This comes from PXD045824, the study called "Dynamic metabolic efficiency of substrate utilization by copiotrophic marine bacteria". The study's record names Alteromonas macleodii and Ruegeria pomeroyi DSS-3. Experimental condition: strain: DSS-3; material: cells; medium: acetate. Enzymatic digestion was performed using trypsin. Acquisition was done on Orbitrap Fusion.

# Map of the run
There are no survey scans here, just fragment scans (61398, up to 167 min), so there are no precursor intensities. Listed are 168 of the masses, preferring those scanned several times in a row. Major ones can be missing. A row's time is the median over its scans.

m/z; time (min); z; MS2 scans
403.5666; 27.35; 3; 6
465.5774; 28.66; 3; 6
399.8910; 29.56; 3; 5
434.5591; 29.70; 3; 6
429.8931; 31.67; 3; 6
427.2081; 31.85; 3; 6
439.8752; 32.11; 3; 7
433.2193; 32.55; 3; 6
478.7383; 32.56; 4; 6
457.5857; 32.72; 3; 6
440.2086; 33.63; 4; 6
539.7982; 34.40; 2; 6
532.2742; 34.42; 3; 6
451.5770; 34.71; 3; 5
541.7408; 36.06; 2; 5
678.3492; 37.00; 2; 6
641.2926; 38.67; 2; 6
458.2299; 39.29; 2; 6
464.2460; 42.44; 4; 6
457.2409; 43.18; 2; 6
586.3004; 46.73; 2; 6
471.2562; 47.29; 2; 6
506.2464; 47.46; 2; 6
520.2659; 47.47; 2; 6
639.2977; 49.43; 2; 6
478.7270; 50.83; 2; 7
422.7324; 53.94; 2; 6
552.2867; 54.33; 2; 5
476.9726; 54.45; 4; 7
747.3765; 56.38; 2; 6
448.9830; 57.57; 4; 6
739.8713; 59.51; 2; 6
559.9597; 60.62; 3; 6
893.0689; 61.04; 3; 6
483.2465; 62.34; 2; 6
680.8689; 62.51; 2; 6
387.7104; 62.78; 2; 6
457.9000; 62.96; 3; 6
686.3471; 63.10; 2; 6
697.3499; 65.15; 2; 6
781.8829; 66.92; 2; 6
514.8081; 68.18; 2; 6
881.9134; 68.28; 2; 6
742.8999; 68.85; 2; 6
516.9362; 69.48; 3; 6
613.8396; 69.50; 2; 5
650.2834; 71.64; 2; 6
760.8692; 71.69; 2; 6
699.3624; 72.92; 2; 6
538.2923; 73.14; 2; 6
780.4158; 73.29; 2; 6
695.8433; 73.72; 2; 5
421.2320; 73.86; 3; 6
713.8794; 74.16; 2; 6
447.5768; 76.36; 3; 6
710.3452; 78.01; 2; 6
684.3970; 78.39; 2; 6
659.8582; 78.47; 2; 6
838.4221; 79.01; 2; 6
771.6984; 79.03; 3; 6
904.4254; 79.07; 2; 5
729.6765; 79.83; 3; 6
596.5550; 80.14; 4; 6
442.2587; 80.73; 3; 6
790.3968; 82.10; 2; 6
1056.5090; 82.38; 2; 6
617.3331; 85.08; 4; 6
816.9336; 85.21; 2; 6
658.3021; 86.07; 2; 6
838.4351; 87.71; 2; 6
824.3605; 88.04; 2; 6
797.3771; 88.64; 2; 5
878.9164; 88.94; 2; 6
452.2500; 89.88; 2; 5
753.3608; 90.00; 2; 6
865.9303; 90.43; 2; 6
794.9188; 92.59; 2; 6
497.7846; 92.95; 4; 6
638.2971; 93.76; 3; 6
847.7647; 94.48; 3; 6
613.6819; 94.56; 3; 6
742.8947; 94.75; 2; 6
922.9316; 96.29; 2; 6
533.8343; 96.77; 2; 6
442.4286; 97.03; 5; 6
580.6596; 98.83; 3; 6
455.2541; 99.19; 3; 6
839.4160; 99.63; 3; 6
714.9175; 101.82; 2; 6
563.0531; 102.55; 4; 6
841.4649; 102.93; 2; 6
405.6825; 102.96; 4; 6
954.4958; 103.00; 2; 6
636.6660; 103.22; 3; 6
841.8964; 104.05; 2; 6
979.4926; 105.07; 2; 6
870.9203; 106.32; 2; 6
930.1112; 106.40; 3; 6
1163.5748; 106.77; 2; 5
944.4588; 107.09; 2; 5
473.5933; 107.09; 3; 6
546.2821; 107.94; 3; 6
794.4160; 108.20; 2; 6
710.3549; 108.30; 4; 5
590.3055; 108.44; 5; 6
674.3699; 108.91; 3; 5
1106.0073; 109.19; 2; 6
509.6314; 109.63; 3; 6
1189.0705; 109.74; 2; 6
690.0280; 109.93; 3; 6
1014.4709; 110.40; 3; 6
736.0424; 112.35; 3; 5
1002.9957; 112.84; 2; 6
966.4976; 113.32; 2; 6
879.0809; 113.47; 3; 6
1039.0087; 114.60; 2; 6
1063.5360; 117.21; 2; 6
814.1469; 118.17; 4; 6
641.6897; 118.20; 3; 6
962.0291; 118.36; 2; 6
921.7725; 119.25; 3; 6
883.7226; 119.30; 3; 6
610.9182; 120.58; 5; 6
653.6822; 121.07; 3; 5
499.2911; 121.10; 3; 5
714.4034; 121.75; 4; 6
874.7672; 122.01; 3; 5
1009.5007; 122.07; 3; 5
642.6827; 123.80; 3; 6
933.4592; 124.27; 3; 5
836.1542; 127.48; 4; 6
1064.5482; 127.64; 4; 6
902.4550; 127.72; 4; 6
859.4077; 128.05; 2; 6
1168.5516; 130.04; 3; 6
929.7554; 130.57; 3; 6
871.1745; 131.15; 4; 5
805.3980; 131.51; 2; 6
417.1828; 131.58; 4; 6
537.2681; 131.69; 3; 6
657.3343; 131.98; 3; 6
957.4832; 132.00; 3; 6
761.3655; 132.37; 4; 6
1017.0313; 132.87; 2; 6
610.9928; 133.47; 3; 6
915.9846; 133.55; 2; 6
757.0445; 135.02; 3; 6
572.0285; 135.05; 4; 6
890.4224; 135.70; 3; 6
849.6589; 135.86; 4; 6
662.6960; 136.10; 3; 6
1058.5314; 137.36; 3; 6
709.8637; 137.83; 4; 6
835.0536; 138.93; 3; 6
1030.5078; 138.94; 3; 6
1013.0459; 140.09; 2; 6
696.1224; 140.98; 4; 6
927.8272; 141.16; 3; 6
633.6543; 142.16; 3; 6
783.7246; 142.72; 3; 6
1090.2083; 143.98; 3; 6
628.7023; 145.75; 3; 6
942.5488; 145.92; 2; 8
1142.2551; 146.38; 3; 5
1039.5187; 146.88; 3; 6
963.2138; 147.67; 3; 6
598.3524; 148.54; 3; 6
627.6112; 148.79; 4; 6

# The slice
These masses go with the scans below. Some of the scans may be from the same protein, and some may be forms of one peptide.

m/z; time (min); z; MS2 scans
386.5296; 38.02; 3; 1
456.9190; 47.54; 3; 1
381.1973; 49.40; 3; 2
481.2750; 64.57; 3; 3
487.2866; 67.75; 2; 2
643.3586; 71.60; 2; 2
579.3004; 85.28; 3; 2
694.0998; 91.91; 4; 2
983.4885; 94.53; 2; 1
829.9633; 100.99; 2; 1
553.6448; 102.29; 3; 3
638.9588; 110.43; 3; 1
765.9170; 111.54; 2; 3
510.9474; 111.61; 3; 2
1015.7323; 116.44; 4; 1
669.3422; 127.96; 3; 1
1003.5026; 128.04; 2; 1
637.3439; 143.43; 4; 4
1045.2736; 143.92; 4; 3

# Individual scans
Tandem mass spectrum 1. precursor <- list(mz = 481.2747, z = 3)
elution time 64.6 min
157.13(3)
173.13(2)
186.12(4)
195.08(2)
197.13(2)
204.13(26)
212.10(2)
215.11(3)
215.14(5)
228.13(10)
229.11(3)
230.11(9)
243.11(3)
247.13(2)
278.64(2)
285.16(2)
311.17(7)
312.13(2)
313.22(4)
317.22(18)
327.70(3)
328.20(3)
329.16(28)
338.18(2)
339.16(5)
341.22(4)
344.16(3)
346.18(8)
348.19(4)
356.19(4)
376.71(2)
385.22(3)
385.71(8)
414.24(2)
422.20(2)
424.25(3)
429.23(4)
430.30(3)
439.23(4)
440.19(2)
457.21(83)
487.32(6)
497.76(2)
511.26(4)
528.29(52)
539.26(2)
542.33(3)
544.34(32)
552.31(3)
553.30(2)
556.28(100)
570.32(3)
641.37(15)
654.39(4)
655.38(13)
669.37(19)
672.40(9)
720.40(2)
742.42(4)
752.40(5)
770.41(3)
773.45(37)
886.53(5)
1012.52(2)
Putative peptide: RGDQVITQGGLIGK
Chance of being right: 99%
Protein: Sec translocon accessory complex subunit YajC (yajC, Q5LR10)
What each peak is:
b5: 556.28
b4: 457.21
a5: 528.29
y8: 773.45
y6: 544.34
b3: 329.16
y2: 204.13
b6: 669.37
y3: 317.22
a6: 641.37
y7-NH3: 655.38
internal-QV: 228.13
y7: 672.40
internal-TQ: 230.11
b7²⁺: 385.71
y5: 487.32
internal-IT: 215.14
y9: 886.53
b7-H2O: 752.40
internal-QGGL: 356.19
y2-H2O: 186.12
a7: 742.42
internal-QVI: 341.22
b4²⁺: 229.11
b7: 770.41
internal-TQGG: 344.16
y4: 430.30
internal-QGG: 243.11
b3-NH3: 312.13
b5²⁺: 278.64
b5-NH3: 539.26
b4-NH3: 440.19
b10-H2O²⁺: 497.76
b10: 1012.52
internal-IT-H2O: 197.13
internal-TQ-H2O: 212.10
b7-H2O²⁺: 376.71

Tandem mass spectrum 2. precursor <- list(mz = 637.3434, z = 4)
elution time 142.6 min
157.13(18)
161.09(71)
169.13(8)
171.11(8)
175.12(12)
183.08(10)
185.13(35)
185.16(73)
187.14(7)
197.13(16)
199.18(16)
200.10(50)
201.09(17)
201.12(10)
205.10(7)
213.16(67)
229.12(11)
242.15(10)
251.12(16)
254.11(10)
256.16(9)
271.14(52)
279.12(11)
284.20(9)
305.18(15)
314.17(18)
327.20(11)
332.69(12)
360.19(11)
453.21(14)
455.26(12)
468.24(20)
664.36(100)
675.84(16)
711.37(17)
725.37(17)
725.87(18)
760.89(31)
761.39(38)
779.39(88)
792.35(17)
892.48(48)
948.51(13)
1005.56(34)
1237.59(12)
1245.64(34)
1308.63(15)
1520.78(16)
Putative peptide: VLADLAVHEPEAFGAIVAQAQAALAA
Chance of being right: 90%
Protein: Large ribosomal subunit protein bL20 (rplT, Q5LMG5)
What each peak is:
a2: 185.16
y2: 161.09
b2: 213.16
internal-AQA: 271.14
b15²⁺+i: 761.39
b12: 1245.64
b15²⁺: 760.89
b14²⁺+i: 725.87
b14²⁺: 725.37
b15: 1520.78
b9: 948.51
y4-H2O: 327.20
internal-GAI: 242.15
b3: 284.20
y3-H2O: 256.16
Apparently also in the isolation window: MFAELEAILLDPVYSAK, charge 3, m/z 637.34; its peaks: b2 279.12, y3 305.18, y4 468.24, y6 664.36, y7 779.39, y8 892.48, y9 1005.56

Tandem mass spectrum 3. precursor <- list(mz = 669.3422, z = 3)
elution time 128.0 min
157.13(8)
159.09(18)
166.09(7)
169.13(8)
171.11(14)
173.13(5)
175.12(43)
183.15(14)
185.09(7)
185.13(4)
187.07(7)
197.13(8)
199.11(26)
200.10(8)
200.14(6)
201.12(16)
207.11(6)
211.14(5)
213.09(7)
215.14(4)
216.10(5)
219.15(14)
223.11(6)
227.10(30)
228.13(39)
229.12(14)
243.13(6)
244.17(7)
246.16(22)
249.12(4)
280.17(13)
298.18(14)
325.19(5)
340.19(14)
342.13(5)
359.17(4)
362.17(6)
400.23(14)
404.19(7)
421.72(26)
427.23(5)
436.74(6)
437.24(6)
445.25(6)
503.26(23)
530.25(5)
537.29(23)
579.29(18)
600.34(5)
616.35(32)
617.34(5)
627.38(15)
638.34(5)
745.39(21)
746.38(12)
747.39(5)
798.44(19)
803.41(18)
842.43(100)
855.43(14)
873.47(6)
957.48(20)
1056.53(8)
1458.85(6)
Putative peptide: VQMPVTFFVDPEIVNDR
Chance of being right: 99%
Protein: Cytochrome c oxidase assembly protein CtaG (ctaG, Q5LNX9)
What each peak is:
y7: 842.43
y1: 175.12
b2: 228.13
y5: 616.35
internal-PE: 227.10
internal-PE-CO: 199.11
y7²⁺: 421.72
y4: 503.26
b5-H2O: 537.29
y6: 745.39
y8: 957.48
b7: 803.41
internal-VT: 201.12
internal-PVT: 298.18
internal-PEI: 340.19
internal-PVT-H2O: 280.17
y9: 1056.53
internal-PV: 197.13
internal-PV-CO: 169.13
y3: 404.19
internal-DP: 213.09
internal-DP-CO: 185.09
internal-FVD: 362.17
a2: 200.14
internal-EI: 243.13
internal-PVTF: 445.25
internal-DPE: 342.13
b6-H2O: 638.34
internal-VT-CO: 173.13
b3: 359.17
internal-EI-CO: 215.14
internal-TF: 249.12

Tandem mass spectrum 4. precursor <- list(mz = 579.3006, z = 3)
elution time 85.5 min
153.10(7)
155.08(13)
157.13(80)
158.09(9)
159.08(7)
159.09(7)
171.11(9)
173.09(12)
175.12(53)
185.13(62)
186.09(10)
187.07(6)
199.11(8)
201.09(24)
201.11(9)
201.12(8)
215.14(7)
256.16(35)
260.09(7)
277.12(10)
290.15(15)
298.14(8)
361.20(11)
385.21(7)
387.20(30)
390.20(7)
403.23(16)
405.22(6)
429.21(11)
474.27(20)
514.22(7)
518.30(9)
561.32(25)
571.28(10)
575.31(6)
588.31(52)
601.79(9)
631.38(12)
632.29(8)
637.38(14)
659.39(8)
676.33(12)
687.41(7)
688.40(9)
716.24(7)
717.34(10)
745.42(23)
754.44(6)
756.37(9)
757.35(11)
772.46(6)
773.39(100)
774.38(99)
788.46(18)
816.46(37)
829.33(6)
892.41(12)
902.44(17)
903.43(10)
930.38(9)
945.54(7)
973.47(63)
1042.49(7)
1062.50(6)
Putative peptide: unknown
Some peaks fit a peptide that may have been co-isolated: AIAEPDSIWR, charge 2, m/z 579.30; its peaks: y1 175.12, b2 185.13, b3 256.16, y2 361.20, b4 385.21, y6 773.39, y7 902.44, y8 973.47

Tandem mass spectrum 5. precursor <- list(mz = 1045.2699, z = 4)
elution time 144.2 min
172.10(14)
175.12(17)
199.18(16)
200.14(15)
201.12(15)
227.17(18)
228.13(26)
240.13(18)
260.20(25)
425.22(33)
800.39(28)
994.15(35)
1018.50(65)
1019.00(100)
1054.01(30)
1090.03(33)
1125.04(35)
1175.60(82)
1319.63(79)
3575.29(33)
Putative peptide: none found

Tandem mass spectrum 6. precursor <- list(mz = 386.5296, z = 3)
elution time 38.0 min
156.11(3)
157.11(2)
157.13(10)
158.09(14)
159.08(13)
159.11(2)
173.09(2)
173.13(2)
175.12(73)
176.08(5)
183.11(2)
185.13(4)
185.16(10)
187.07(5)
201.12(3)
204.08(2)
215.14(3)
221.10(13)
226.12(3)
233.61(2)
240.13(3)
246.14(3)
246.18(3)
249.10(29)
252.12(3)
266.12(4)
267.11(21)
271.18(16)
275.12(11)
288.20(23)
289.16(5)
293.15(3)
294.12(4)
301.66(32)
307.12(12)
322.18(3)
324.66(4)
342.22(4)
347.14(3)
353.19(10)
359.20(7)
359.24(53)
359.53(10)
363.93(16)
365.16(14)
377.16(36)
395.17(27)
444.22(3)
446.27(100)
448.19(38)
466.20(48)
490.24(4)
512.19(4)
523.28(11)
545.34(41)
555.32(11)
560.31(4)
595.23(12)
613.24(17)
Putative peptide: EHQAM[Oxidation]VSALR
Chance of being right: 99%
Protein: Sec translocon accessory complex subunit YajC (yajC, Q5LR10)
What each peak is:
y4: 446.27
y1: 175.12
y3: 359.24
b4: 466.20
y5: 545.34
b4-H2O: 448.19
b3-H2O: 377.16
b2-H2O: 249.10
b3: 395.17
y2: 288.20
b2: 267.11
b5: 613.24
y2-NH3: 271.18
y1-NH3: 158.09
internal-SA: 159.08
b5-H2O: 595.23
b5²⁺: 307.12
internal-AL-CO: 157.13
internal-HQ: 266.12
internal-AL: 185.13
y3-NH3: 342.22
internal-QAM[Oxidation]: 347.14
y1-H2O: 157.11
b4²⁺: 233.61

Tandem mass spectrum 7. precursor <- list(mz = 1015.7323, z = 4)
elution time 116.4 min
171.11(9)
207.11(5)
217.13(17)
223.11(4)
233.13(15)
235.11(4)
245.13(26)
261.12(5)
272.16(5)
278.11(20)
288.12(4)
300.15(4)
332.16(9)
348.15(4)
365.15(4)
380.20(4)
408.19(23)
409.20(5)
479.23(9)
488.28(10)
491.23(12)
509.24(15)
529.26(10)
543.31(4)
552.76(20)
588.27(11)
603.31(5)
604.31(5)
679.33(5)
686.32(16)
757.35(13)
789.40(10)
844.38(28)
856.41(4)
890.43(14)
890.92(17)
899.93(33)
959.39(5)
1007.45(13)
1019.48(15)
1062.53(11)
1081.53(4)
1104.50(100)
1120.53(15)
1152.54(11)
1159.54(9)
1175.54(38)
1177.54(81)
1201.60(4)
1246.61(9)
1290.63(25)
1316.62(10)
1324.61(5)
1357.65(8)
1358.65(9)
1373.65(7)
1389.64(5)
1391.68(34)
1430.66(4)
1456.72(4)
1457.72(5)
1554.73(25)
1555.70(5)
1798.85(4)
Putative peptide: IGETGLAFYEAYNPTDRPVAGQASYNVAPYSAGGYFDK
Chance of being right: 90%
Protein: Cytochrome c oxidase assembly protein CtaG (ctaG, Q5LNX9)
What each peak is:
y10: 1104.50
y11: 1175.54
y8: 844.38
y29²⁺: 1554.73
y10²⁺: 552.76
internal-GGY: 278.11
y6: 686.32
y9: 1007.45
y7: 757.35
y11²⁺: 588.27
b11: 1152.54
b8: 789.40
y22²⁺: 1159.54
internal-APY: 332.16
b24-NH3²⁺: 1246.61
b2: 171.11
a3: 272.16
y3: 409.20
internal-SYN: 365.15
b10: 1081.53
b3: 300.15
internal-GET: 288.12
internal-PYS: 348.15

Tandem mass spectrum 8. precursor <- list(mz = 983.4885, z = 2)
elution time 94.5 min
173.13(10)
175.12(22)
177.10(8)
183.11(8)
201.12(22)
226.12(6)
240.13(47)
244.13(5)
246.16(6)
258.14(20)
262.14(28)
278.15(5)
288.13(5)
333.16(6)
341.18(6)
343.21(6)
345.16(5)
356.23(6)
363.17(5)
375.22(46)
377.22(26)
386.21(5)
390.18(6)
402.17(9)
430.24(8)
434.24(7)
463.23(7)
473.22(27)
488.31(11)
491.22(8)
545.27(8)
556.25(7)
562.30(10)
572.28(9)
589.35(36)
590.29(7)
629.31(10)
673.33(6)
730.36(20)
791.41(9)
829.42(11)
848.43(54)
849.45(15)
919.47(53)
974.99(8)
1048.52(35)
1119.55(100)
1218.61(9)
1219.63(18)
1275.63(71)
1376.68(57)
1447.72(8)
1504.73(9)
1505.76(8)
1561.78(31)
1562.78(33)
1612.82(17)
Putative peptide: VTGFGGATGVAEAGSDTILDK
Chance of being right: 99%
Protein: Cytochrome c oxidase assembly protein CtaG (ctaG, Q5LNX9)
What each peak is:
y11: 1119.55
y13: 1275.63
y14: 1376.68
y8: 848.43
y9: 919.47
b3-H2O: 240.13
y3: 375.22
y5: 589.35
y10: 1048.52
y17+i: 1562.78
y17: 1561.78
y2: 262.14
b2: 201.12
b9-H2O: 730.36
b3: 258.14
y4: 488.31
b10-H2O: 829.42
a7: 562.30
y13-H2O²⁺: 629.31
a2: 173.13
y7: 791.41
y12: 1218.61
b7-H2O: 572.28
y16: 1504.73
y15: 1447.72
b2-H2O: 183.11
precursor-NH3²⁺: 974.99
b7: 590.29
b8-H2O: 673.33
internal-FGGA: 333.16
y2-H2O: 244.13

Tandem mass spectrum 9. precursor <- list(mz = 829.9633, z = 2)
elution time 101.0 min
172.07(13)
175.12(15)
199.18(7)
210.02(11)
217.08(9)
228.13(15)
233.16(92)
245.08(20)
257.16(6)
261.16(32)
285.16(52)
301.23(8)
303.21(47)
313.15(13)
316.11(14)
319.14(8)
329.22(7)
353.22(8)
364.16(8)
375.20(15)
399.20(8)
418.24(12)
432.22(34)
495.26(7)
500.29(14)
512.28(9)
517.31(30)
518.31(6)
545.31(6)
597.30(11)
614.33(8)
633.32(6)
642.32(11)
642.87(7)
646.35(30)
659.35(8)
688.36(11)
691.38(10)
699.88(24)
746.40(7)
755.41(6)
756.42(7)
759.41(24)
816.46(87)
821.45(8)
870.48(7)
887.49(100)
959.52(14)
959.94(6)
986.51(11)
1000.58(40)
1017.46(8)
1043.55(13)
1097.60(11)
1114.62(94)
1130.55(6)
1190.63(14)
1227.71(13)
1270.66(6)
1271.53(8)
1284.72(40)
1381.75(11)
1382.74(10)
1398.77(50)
Putative peptide: FINGLNLAGIEVDRK
Chance of being right: 99%
Protein: Large ribosomal subunit protein bL20 (rplT, Q5LMG5)
What each peak is:
y8: 887.49
y10: 1114.62
a2: 233.16
y7: 816.46
internal-ING: 285.16
y13: 1398.77
y2: 303.21
y9: 1000.58
y12: 1284.72
b4: 432.22
b2: 261.16
y4: 517.31
y5: 646.35
y13²⁺: 699.88
internal-IN: 228.13
b3: 375.20
y11: 1227.71
internal-NG: 172.07
y3: 418.24
b6-NH3: 642.32
y10-NH3: 1097.60
y13-NH3²⁺: 691.38
internal-NGLN: 399.20
b6: 659.35
precursor-NH3²⁺: 821.45
y14²⁺: 756.42
y12²⁺: 642.87
b5: 545.31
b7-NH3: 755.41

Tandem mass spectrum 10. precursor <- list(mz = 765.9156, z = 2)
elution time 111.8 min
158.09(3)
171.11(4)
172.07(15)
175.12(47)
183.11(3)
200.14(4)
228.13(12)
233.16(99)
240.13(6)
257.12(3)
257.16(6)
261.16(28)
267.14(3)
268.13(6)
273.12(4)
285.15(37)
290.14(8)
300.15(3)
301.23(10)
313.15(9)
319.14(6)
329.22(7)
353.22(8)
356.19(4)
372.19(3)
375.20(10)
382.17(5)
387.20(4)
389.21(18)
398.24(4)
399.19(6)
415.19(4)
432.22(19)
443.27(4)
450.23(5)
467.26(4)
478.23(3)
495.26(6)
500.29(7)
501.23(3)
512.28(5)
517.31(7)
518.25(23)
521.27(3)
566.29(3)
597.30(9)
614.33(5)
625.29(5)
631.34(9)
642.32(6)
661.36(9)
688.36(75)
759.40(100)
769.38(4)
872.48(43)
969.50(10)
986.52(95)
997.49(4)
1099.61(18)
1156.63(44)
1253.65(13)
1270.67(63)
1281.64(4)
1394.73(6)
Against scan 9, this peptide measures about 128.10 Da lighter. Shared peaks include scan 9's b2, b3 and b4. Moved by the same mass: scan 9's y2 to 175.12 (y1 here), y3 to 290.14 (y2 here), y4 to 389.21 (y3 here), y5 to 518.25 (y4 here), y7 to 688.36 (y6 here).
Putative peptide: FINGLNLAGIEVDR
Chance of being right: 99%
Protein: Large ribosomal subunit protein bL20 (rplT, Q5LMG5)
What each peak is:
y7: 759.40
a2: 233.16
y9: 986.52
y6: 688.36
y12: 1270.67
y1: 175.12
y11: 1156.63
y8: 872.48
internal-ING: 285.15
b2: 261.16
y4: 518.25
b4: 432.22
y10: 1099.61
y3: 389.21
internal-NG: 172.07
y12-NH3: 1253.65
internal-IN: 228.13
b3: 375.20
y9-NH3: 969.50
y5: 631.34
y2: 290.14
internal-NGLN: 399.19
b6-NH3: 642.32
internal-INGL: 398.24
y2-NH3: 273.12
internal-IN-CO: 200.14
internal-GL: 171.11
internal-NLAG: 356.19
b4-NH3: 415.19
y3-NH3: 372.19
internal-GIE: 300.15
y1-NH3: 158.09
y4-NH3: 501.23

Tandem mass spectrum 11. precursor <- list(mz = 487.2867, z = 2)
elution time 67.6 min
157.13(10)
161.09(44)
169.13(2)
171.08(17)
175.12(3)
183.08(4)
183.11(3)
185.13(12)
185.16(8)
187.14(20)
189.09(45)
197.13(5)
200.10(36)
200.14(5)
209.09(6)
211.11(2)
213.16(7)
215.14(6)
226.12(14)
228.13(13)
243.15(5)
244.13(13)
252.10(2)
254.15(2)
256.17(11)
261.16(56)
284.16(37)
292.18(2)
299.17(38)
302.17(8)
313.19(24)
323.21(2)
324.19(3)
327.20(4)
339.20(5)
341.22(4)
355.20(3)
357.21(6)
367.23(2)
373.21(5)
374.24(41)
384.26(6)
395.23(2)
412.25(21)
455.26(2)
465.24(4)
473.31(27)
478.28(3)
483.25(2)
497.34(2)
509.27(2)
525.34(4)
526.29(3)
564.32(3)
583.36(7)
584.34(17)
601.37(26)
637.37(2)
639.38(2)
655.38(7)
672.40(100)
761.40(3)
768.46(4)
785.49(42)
Putative peptide: STIAQVLNK
Chance of being right: 99%
Protein: Sec translocon accessory complex subunit YajC (yajC, Q5LR10)
What each peak is:
y6: 672.40
y2: 261.16
b2: 189.09
a2: 161.09
y7: 785.49
y3: 374.24
internal-AQV: 299.17
b3-H2O: 284.16
internal-AQ: 200.10
y4: 473.31
y5: 601.37
internal-IAQ: 313.19
internal-IAQV: 412.25
internal-TI-CO: 187.14
b2-H2O: 171.08
y5-NH3: 584.34
y2-NH3: 244.13
internal-QV: 228.13
internal-IA: 185.13
internal-IA-CO: 157.13
b3: 302.17
internal-VL-CO: 185.16
internal-VL: 213.16
y6-NH3: 655.38
y3-NH3: 357.21
internal-TI: 215.14
internal-QV-CO: 200.14
y2-H2O: 243.15
internal-TI-H2O: 197.13
b4: 373.21
internal-QVL: 341.22
internal-VLN: 327.20
y7-NH3: 768.46
precursor-H2O²⁺: 478.28
b4-H2O: 355.20
b5-H2O: 483.25

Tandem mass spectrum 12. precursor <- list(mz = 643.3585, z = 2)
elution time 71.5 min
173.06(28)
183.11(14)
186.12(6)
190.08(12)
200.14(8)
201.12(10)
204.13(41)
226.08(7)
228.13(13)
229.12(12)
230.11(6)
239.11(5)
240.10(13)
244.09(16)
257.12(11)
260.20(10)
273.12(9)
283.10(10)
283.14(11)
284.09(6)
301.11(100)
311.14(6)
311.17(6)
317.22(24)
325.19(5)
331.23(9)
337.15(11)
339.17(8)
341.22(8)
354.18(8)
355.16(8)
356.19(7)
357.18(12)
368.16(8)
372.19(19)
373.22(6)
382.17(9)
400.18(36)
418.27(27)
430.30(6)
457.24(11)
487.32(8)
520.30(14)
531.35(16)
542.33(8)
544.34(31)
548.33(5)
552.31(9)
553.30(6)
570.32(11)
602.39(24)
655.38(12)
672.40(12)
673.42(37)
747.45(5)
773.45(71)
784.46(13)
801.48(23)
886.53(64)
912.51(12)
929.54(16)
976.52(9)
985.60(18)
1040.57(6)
Against scan 1, the neutral mass is about 156.10 Da lighter. Recurring here: scan 1's y2, y3, y4, y5, y6, y7, y8 and y9. Moved by the same mass: scan 1's b3 to 173.06 (b2 here), b4 to 301.11 (b3 here), b5 to 400.18 (b4 here).
Putative peptide: GDQVITQGGLIGK
Chance of being right: 99%
Protein: Sec translocon accessory complex subunit YajC (yajC, Q5LR10)
What each peak is:
b3: 301.11
y8: 773.45
y9: 886.53
y2: 204.13
b4: 400.18
y6: 544.34
b2: 173.06
y3: 317.22
a4: 372.19
y10: 985.60
internal-DQ: 244.09
internal-QV: 228.13
y7-NH3: 655.38
y7: 672.40
b3-H2O: 283.10
a3: 273.12
b4-H2O: 382.17
internal-QV-CO: 200.14
internal-QVI: 341.22
y5: 487.32
internal-QGGL: 356.19
b3-NH3: 284.09
internal-TQ: 230.11
y4: 430.30
y2-H2O: 186.12
y11-H2O²⁺: 548.33

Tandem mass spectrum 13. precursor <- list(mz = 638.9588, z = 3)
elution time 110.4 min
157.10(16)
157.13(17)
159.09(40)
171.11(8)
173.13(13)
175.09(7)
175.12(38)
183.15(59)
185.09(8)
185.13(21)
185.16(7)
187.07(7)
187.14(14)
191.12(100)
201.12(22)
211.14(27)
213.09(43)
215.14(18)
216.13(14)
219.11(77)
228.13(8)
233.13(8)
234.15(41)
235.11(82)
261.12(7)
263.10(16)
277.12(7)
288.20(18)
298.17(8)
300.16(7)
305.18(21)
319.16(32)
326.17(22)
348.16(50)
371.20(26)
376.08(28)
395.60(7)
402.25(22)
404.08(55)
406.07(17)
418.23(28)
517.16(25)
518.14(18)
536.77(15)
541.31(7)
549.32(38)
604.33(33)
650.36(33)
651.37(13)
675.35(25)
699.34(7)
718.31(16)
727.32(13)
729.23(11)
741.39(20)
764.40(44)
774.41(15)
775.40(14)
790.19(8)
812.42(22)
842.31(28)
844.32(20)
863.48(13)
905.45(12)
Putative peptide: none found

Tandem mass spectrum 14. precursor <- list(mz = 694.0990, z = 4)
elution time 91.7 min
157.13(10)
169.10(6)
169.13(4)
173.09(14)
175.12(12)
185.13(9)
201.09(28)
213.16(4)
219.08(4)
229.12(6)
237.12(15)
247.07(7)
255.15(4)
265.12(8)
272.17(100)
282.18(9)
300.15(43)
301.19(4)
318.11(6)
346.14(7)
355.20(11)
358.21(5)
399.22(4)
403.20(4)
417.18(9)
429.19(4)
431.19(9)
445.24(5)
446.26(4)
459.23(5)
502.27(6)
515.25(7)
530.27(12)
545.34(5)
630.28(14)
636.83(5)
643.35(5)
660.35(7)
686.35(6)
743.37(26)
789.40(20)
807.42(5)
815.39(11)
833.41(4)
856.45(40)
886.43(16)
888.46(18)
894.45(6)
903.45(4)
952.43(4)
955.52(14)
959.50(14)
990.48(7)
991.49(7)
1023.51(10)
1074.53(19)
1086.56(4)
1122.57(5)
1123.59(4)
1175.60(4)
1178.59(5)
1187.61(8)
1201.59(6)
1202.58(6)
Putative peptide: no confident match
Some peaks fit a peptide that may have been co-isolated: LADMVILDQDPR, charge 2, m/z 693.35; its peaks: y1 175.12, b2 185.13, y2 272.17, b3 300.15, b4 431.19, y4 515.25, b5 530.27, y5 630.28, y6 743.37, y7 856.45, y8 955.52, y9 1086.56, y10 1201.59

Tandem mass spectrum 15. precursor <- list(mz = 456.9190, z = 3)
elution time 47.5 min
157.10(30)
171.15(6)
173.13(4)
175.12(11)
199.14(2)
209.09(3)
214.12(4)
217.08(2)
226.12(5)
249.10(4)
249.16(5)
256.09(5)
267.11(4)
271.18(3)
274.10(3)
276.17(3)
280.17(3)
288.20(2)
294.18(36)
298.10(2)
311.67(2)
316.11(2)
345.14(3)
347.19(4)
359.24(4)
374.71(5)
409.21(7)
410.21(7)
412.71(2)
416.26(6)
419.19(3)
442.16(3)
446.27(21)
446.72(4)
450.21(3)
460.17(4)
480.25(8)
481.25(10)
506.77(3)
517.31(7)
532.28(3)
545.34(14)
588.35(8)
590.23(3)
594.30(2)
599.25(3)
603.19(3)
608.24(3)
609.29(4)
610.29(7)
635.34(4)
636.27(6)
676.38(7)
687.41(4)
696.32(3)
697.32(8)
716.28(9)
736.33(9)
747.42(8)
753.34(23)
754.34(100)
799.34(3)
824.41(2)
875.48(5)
Compared with scan 6, the neutral mass is about 211.17 Da heavier. Recurring here: that scan's y1, y2, y3, y4 and y5. Moved by the same mass, divided by the ion's charge: that scan's b5 to 824.41 (b7 here), b5²⁺ to 412.71 (b7²⁺ here).
Putative peptide: VKEHQAMVSALR
Chance of being right: 99%
Protein: Sec translocon accessory complex subunit YajC (yajC, Q5LR10)
What each peak is:
y4: 446.27
y5: 545.34
y1: 175.12
y7: 747.42
y6: 676.38
y8: 875.48
y11²⁺: 635.34
b6²⁺: 347.19
y3: 359.24
y9²⁺: 506.77
y2-NH3: 271.18
b10-H2O²⁺: 532.28
b7: 824.41
b7²⁺: 412.71
b5²⁺: 311.67
y2: 288.20

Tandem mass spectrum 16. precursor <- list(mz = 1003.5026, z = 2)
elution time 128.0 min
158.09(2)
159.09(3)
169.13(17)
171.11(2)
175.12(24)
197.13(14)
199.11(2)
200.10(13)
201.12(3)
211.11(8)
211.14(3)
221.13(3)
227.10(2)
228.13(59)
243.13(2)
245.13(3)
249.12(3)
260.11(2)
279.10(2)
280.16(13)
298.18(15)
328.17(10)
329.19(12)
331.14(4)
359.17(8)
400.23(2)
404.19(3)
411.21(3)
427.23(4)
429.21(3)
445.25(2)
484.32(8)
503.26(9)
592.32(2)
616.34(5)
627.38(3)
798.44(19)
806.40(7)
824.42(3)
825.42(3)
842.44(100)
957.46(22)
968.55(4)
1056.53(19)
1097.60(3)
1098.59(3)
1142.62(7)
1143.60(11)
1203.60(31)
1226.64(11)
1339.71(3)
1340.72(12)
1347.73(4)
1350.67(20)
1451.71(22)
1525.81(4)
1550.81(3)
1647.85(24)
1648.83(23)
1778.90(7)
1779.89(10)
The same neutral mass as scan 3, in a different charge state and at about the same time. Shared peaks include that scan's b3, y1, y3, y4, y5, y7, y8 and y9.
Putative peptide: VQMPVTFFVDPEIVNDR
Chance of being right: 99%
Protein: Cytochrome c oxidase assembly protein CtaG (ctaG, Q5LNX9)
What each peak is:
y7: 842.44
b2: 228.13
y10: 1203.60
y1: 175.12
y14: 1647.85
y8: 957.46
y12: 1451.71
y11: 1350.67
y9: 1056.53
internal-PV-CO: 169.13
internal-PVT: 298.18
internal-PV: 197.13
internal-PVT-H2O: 280.16
internal-MPV: 328.17
y4: 503.26
b2-NH3: 211.11
b3: 359.17
y5: 616.34
internal-MPVT: 429.21
internal-VT: 201.12
internal-TF: 249.12
y14²⁺: 824.42
internal-TF-CO: 221.13
y3: 404.19
internal-PVTF: 445.25
internal-PVTFF: 592.32
internal-QM: 260.11
internal-PE: 227.10
internal-PE-CO: 199.11
internal-EI: 243.13
y1-NH3: 158.09
Apparently also in the isolation window: AQMFWLEEGLPTSLAPGR, charge 2, m/z 1002.00; its peaks: b2 200.10, y3 329.19, b3 331.14, y4 400.23, y8 798.44, y10 968.55, y12 1226.64, y14 1525.81

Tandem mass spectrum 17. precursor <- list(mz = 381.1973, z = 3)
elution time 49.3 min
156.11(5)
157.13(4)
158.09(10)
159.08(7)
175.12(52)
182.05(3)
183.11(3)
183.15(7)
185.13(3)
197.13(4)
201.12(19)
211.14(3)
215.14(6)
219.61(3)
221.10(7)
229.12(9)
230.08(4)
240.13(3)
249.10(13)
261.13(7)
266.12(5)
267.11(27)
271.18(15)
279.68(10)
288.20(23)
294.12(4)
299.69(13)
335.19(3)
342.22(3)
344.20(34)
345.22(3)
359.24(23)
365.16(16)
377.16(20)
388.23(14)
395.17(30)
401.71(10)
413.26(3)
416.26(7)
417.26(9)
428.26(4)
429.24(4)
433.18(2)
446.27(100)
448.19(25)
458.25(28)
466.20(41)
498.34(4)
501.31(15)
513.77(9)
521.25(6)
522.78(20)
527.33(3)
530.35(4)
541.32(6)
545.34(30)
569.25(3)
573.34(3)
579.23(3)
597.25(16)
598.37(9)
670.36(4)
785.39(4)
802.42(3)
Against scan 6, this peptide measures about 16.00 Da lighter. The peaks in common include that scan's b2, b3, b4, y1, y2, y3, y4 and y5. Shifted by that mass: scan 6's b5 to 597.25.
Putative peptide: EHQAMVSALR
Chance of being right: 99%
Protein: Sec translocon accessory complex subunit YajC (yajC, Q5LR10)
What each peak is:
y4: 446.27
y1: 175.12
b4: 466.20
b3: 395.17
y5: 545.34
b2: 267.11
b4-H2O: 448.19
y3: 359.24
y2: 288.20
b3-H2O: 377.16
b5: 597.25
y2-NH3: 271.18
b2-H2O: 249.10
y1-NH3: 158.09
internal-SA: 159.08
internal-HQ: 266.12
y4-H2O: 428.26
internal-AL-CO: 157.13
y4-NH3: 429.24
y5-H2O: 527.33
b5-H2O: 579.23
y3-NH3: 342.22
a5: 569.25
internal-AL: 185.13

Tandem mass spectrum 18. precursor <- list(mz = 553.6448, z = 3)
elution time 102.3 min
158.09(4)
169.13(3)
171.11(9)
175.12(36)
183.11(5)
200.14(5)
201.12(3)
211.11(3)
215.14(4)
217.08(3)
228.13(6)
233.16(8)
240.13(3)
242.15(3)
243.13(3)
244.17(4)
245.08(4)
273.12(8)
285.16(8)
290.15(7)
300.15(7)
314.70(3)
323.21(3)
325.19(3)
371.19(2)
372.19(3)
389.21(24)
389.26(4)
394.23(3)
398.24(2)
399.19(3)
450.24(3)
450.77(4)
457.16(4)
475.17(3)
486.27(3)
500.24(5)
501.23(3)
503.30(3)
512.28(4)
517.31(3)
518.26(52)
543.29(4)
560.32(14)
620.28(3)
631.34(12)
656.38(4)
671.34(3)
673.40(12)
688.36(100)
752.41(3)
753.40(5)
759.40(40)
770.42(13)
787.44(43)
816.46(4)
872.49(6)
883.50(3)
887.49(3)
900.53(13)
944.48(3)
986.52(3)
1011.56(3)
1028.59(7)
Same neutral mass as scan 9, at another charge. Recurring here: that scan's y4, y7 and y8.
Putative peptide: FINGLNLAGIEVDRK
Chance of being right: 60%
Protein: Large ribosomal subunit protein bL20 (rplT, Q5LMG5), if the peptide is right
What each peak is:
a2: 233.16
y7: 816.46
y8: 887.49
y4: 517.31

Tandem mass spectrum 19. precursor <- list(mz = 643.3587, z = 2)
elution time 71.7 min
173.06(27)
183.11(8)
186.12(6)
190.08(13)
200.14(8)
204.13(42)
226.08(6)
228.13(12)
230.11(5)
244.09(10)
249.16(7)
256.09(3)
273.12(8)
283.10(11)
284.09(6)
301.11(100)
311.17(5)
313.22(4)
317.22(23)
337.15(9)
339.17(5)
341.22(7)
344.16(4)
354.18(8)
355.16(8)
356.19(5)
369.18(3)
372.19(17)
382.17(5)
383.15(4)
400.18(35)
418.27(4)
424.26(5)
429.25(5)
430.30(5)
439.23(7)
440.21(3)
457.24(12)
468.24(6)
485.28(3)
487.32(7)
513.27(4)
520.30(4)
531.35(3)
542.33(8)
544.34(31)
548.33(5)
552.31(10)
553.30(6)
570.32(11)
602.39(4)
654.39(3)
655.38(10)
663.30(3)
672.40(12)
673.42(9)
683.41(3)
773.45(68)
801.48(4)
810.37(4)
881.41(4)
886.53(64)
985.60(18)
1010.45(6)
Same precursor as scan 12 and at about the same time. The peaks in common include that scan's y3, y4, y5, y6, y7, y8, y9 and y10.
Putative peptide: GDQVITQGGLIGK
Chance of being right: 99%
Protein: Sec translocon accessory complex subunit YajC (yajC, Q5LR10)
What each peak is:
b3: 301.11
y8: 773.45
y9: 886.53
y2: 204.13
b4: 400.18
y6: 544.34
b2: 173.06
y3: 317.22
y10: 985.60
a4: 372.19
y7: 672.40
internal-QV: 228.13
b3-H2O: 283.10
y7-NH3: 655.38
internal-DQ: 244.09
a3: 273.12
internal-QV-CO: 200.14
internal-QVI: 341.22
y5: 487.32
y2-H2O: 186.12
b3-NH3: 284.09
y11-H2O²⁺: 548.33
internal-TQ: 230.11
y4: 430.30
b4-H2O: 382.17
internal-QGGL: 356.19
b5: 513.27
internal-TQGG: 344.16
b4-NH3: 383.15

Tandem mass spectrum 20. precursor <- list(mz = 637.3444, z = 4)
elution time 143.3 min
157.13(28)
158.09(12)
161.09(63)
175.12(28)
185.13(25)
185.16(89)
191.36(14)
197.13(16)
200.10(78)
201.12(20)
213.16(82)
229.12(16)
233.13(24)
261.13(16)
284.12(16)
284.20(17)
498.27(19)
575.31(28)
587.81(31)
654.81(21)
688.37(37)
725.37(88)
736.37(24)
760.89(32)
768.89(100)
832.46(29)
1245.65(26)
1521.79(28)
The same precursor as scan 2. Recurring here: that scan's b2, b3, b12, b14²⁺, b15²⁺ and y2.
Putative peptide: VLADLAVHEPEAFGAIVAQAQAALAA
Chance of being right: 90%
Protein: Large ribosomal subunit protein bL20 (rplT, Q5LMG5)
What each peak is:
a2: 185.16
b14²⁺: 725.37
b2: 213.16
internal-AQ: 200.10
y2: 161.09
b15²⁺: 760.89
b11²⁺: 587.81
internal-LA-CO: 157.13
b12: 1245.65
internal-LA: 185.13
internal-DL-CO: 201.12
b3: 284.20
internal-DL: 229.12

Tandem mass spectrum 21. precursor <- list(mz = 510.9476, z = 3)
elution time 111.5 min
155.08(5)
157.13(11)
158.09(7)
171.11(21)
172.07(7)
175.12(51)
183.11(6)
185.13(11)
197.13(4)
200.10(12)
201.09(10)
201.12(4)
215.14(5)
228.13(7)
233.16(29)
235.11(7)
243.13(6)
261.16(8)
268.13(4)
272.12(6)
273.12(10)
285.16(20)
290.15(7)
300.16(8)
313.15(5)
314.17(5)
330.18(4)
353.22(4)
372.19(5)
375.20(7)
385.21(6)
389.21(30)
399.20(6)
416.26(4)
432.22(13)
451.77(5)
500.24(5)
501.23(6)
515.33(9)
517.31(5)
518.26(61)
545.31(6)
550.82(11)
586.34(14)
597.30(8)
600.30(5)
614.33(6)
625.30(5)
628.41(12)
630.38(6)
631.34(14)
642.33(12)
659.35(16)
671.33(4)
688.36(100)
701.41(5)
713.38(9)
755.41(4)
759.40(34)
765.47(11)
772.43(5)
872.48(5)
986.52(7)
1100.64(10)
The same neutral mass as scan 10, at another charge and at about the same time. Shared peaks include scan 10's y2, y3, y4, y5, y6, y7, y8 and y9.
Putative peptide: FINGLNLAGIEVDR
Chance of being right: 99%
Protein: Large ribosomal subunit protein bL20 (rplT, Q5LMG5)
What each peak is:
y6: 688.36
y4: 518.26
y1: 175.12
y7: 759.40
y3: 389.21
a2: 233.16
internal-GL: 171.11
internal-ING: 285.16
b6: 659.35
y5: 631.34
b4: 432.22
b6-NH3: 642.33
internal-LA: 185.13
internal-LA-CO: 157.13
y2-NH3: 273.12
b2: 261.16
internal-GIE: 300.16
y1-NH3: 158.09
internal-NG: 172.07
y2: 290.15
internal-IN: 228.13
b3: 375.20
y9: 986.52
b5: 545.31
y4-NH3: 501.23
internal-NGLN: 399.20
internal-IE: 243.13
b7: 772.43
y4-H2O: 500.24
y3-NH3: 372.19
a5: 517.31
internal-IE-CO: 215.14
y8: 872.48
y6-NH3: 671.33
b7-NH3: 755.41
Apparently also in the isolation window: VKGDAEILAAIEAVK, charge 3, m/z 509.63; its peaks: b6 600.30, y6 630.38, y7 701.41, b7 713.38

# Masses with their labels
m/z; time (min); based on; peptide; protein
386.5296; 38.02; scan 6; EHQAM[Oxidation]VSALR; yajC
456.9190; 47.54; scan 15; VKEHQAMVSALR; yajC
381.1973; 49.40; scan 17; EHQAMVSALR; yajC
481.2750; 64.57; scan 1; RGDQVITQGGLIGK; yajC
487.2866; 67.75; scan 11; STIAQVLNK; yajC
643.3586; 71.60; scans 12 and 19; GDQVITQGGLIGK; yajC
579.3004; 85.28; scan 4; unlabelled; -
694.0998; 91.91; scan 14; unlabelled; -
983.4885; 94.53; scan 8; VTGFGGATGVAEAGSDTILDK; ctaG
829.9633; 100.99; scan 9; FINGLNLAGIEVDRK; rplT
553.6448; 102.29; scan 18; FINGLNLAGIEVDRK (uncertain); rplT, if the peptide is right
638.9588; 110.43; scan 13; unlabelled; -
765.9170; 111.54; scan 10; FINGLNLAGIEVDR; rplT
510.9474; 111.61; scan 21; FINGLNLAGIEVDR; rplT
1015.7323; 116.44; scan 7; IGETGLAFYEAYNPTDRPVAGQASYNVAPYSAGGYFDK; ctaG
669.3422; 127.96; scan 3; VQMPVTFFVDPEIVNDR; ctaG
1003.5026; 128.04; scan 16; VQMPVTFFVDPEIVNDR; ctaG
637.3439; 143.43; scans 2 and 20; VLADLAVHEPEAFGAIVAQAQAALAA; rplT
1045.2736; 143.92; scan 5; unlabelled; -

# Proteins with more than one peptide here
- Scans 1, 6, 11, 12, 15, 17 and 19: 5 peptides of Sec translocon accessory complex subunit YajC (yajC, Q5LR10). These scans cover residues 58-83 and 108-116 of its 121 residues.
- Scans 2, 9, 10, 20 and 21: 3 peptides of Large ribosomal subunit protein bL20 (rplT, Q5LMG5). These scans cover residues 81-121 of its 121 residues. Scan 18 may belong here too.
- Scans 3, 7, 8 and 16: 3 peptides of Cytochrome c oxidase assembly protein CtaG (ctaG, Q5LNX9). These scans cover residues 37-57, 86-123 and 140-156 of its 191 residues.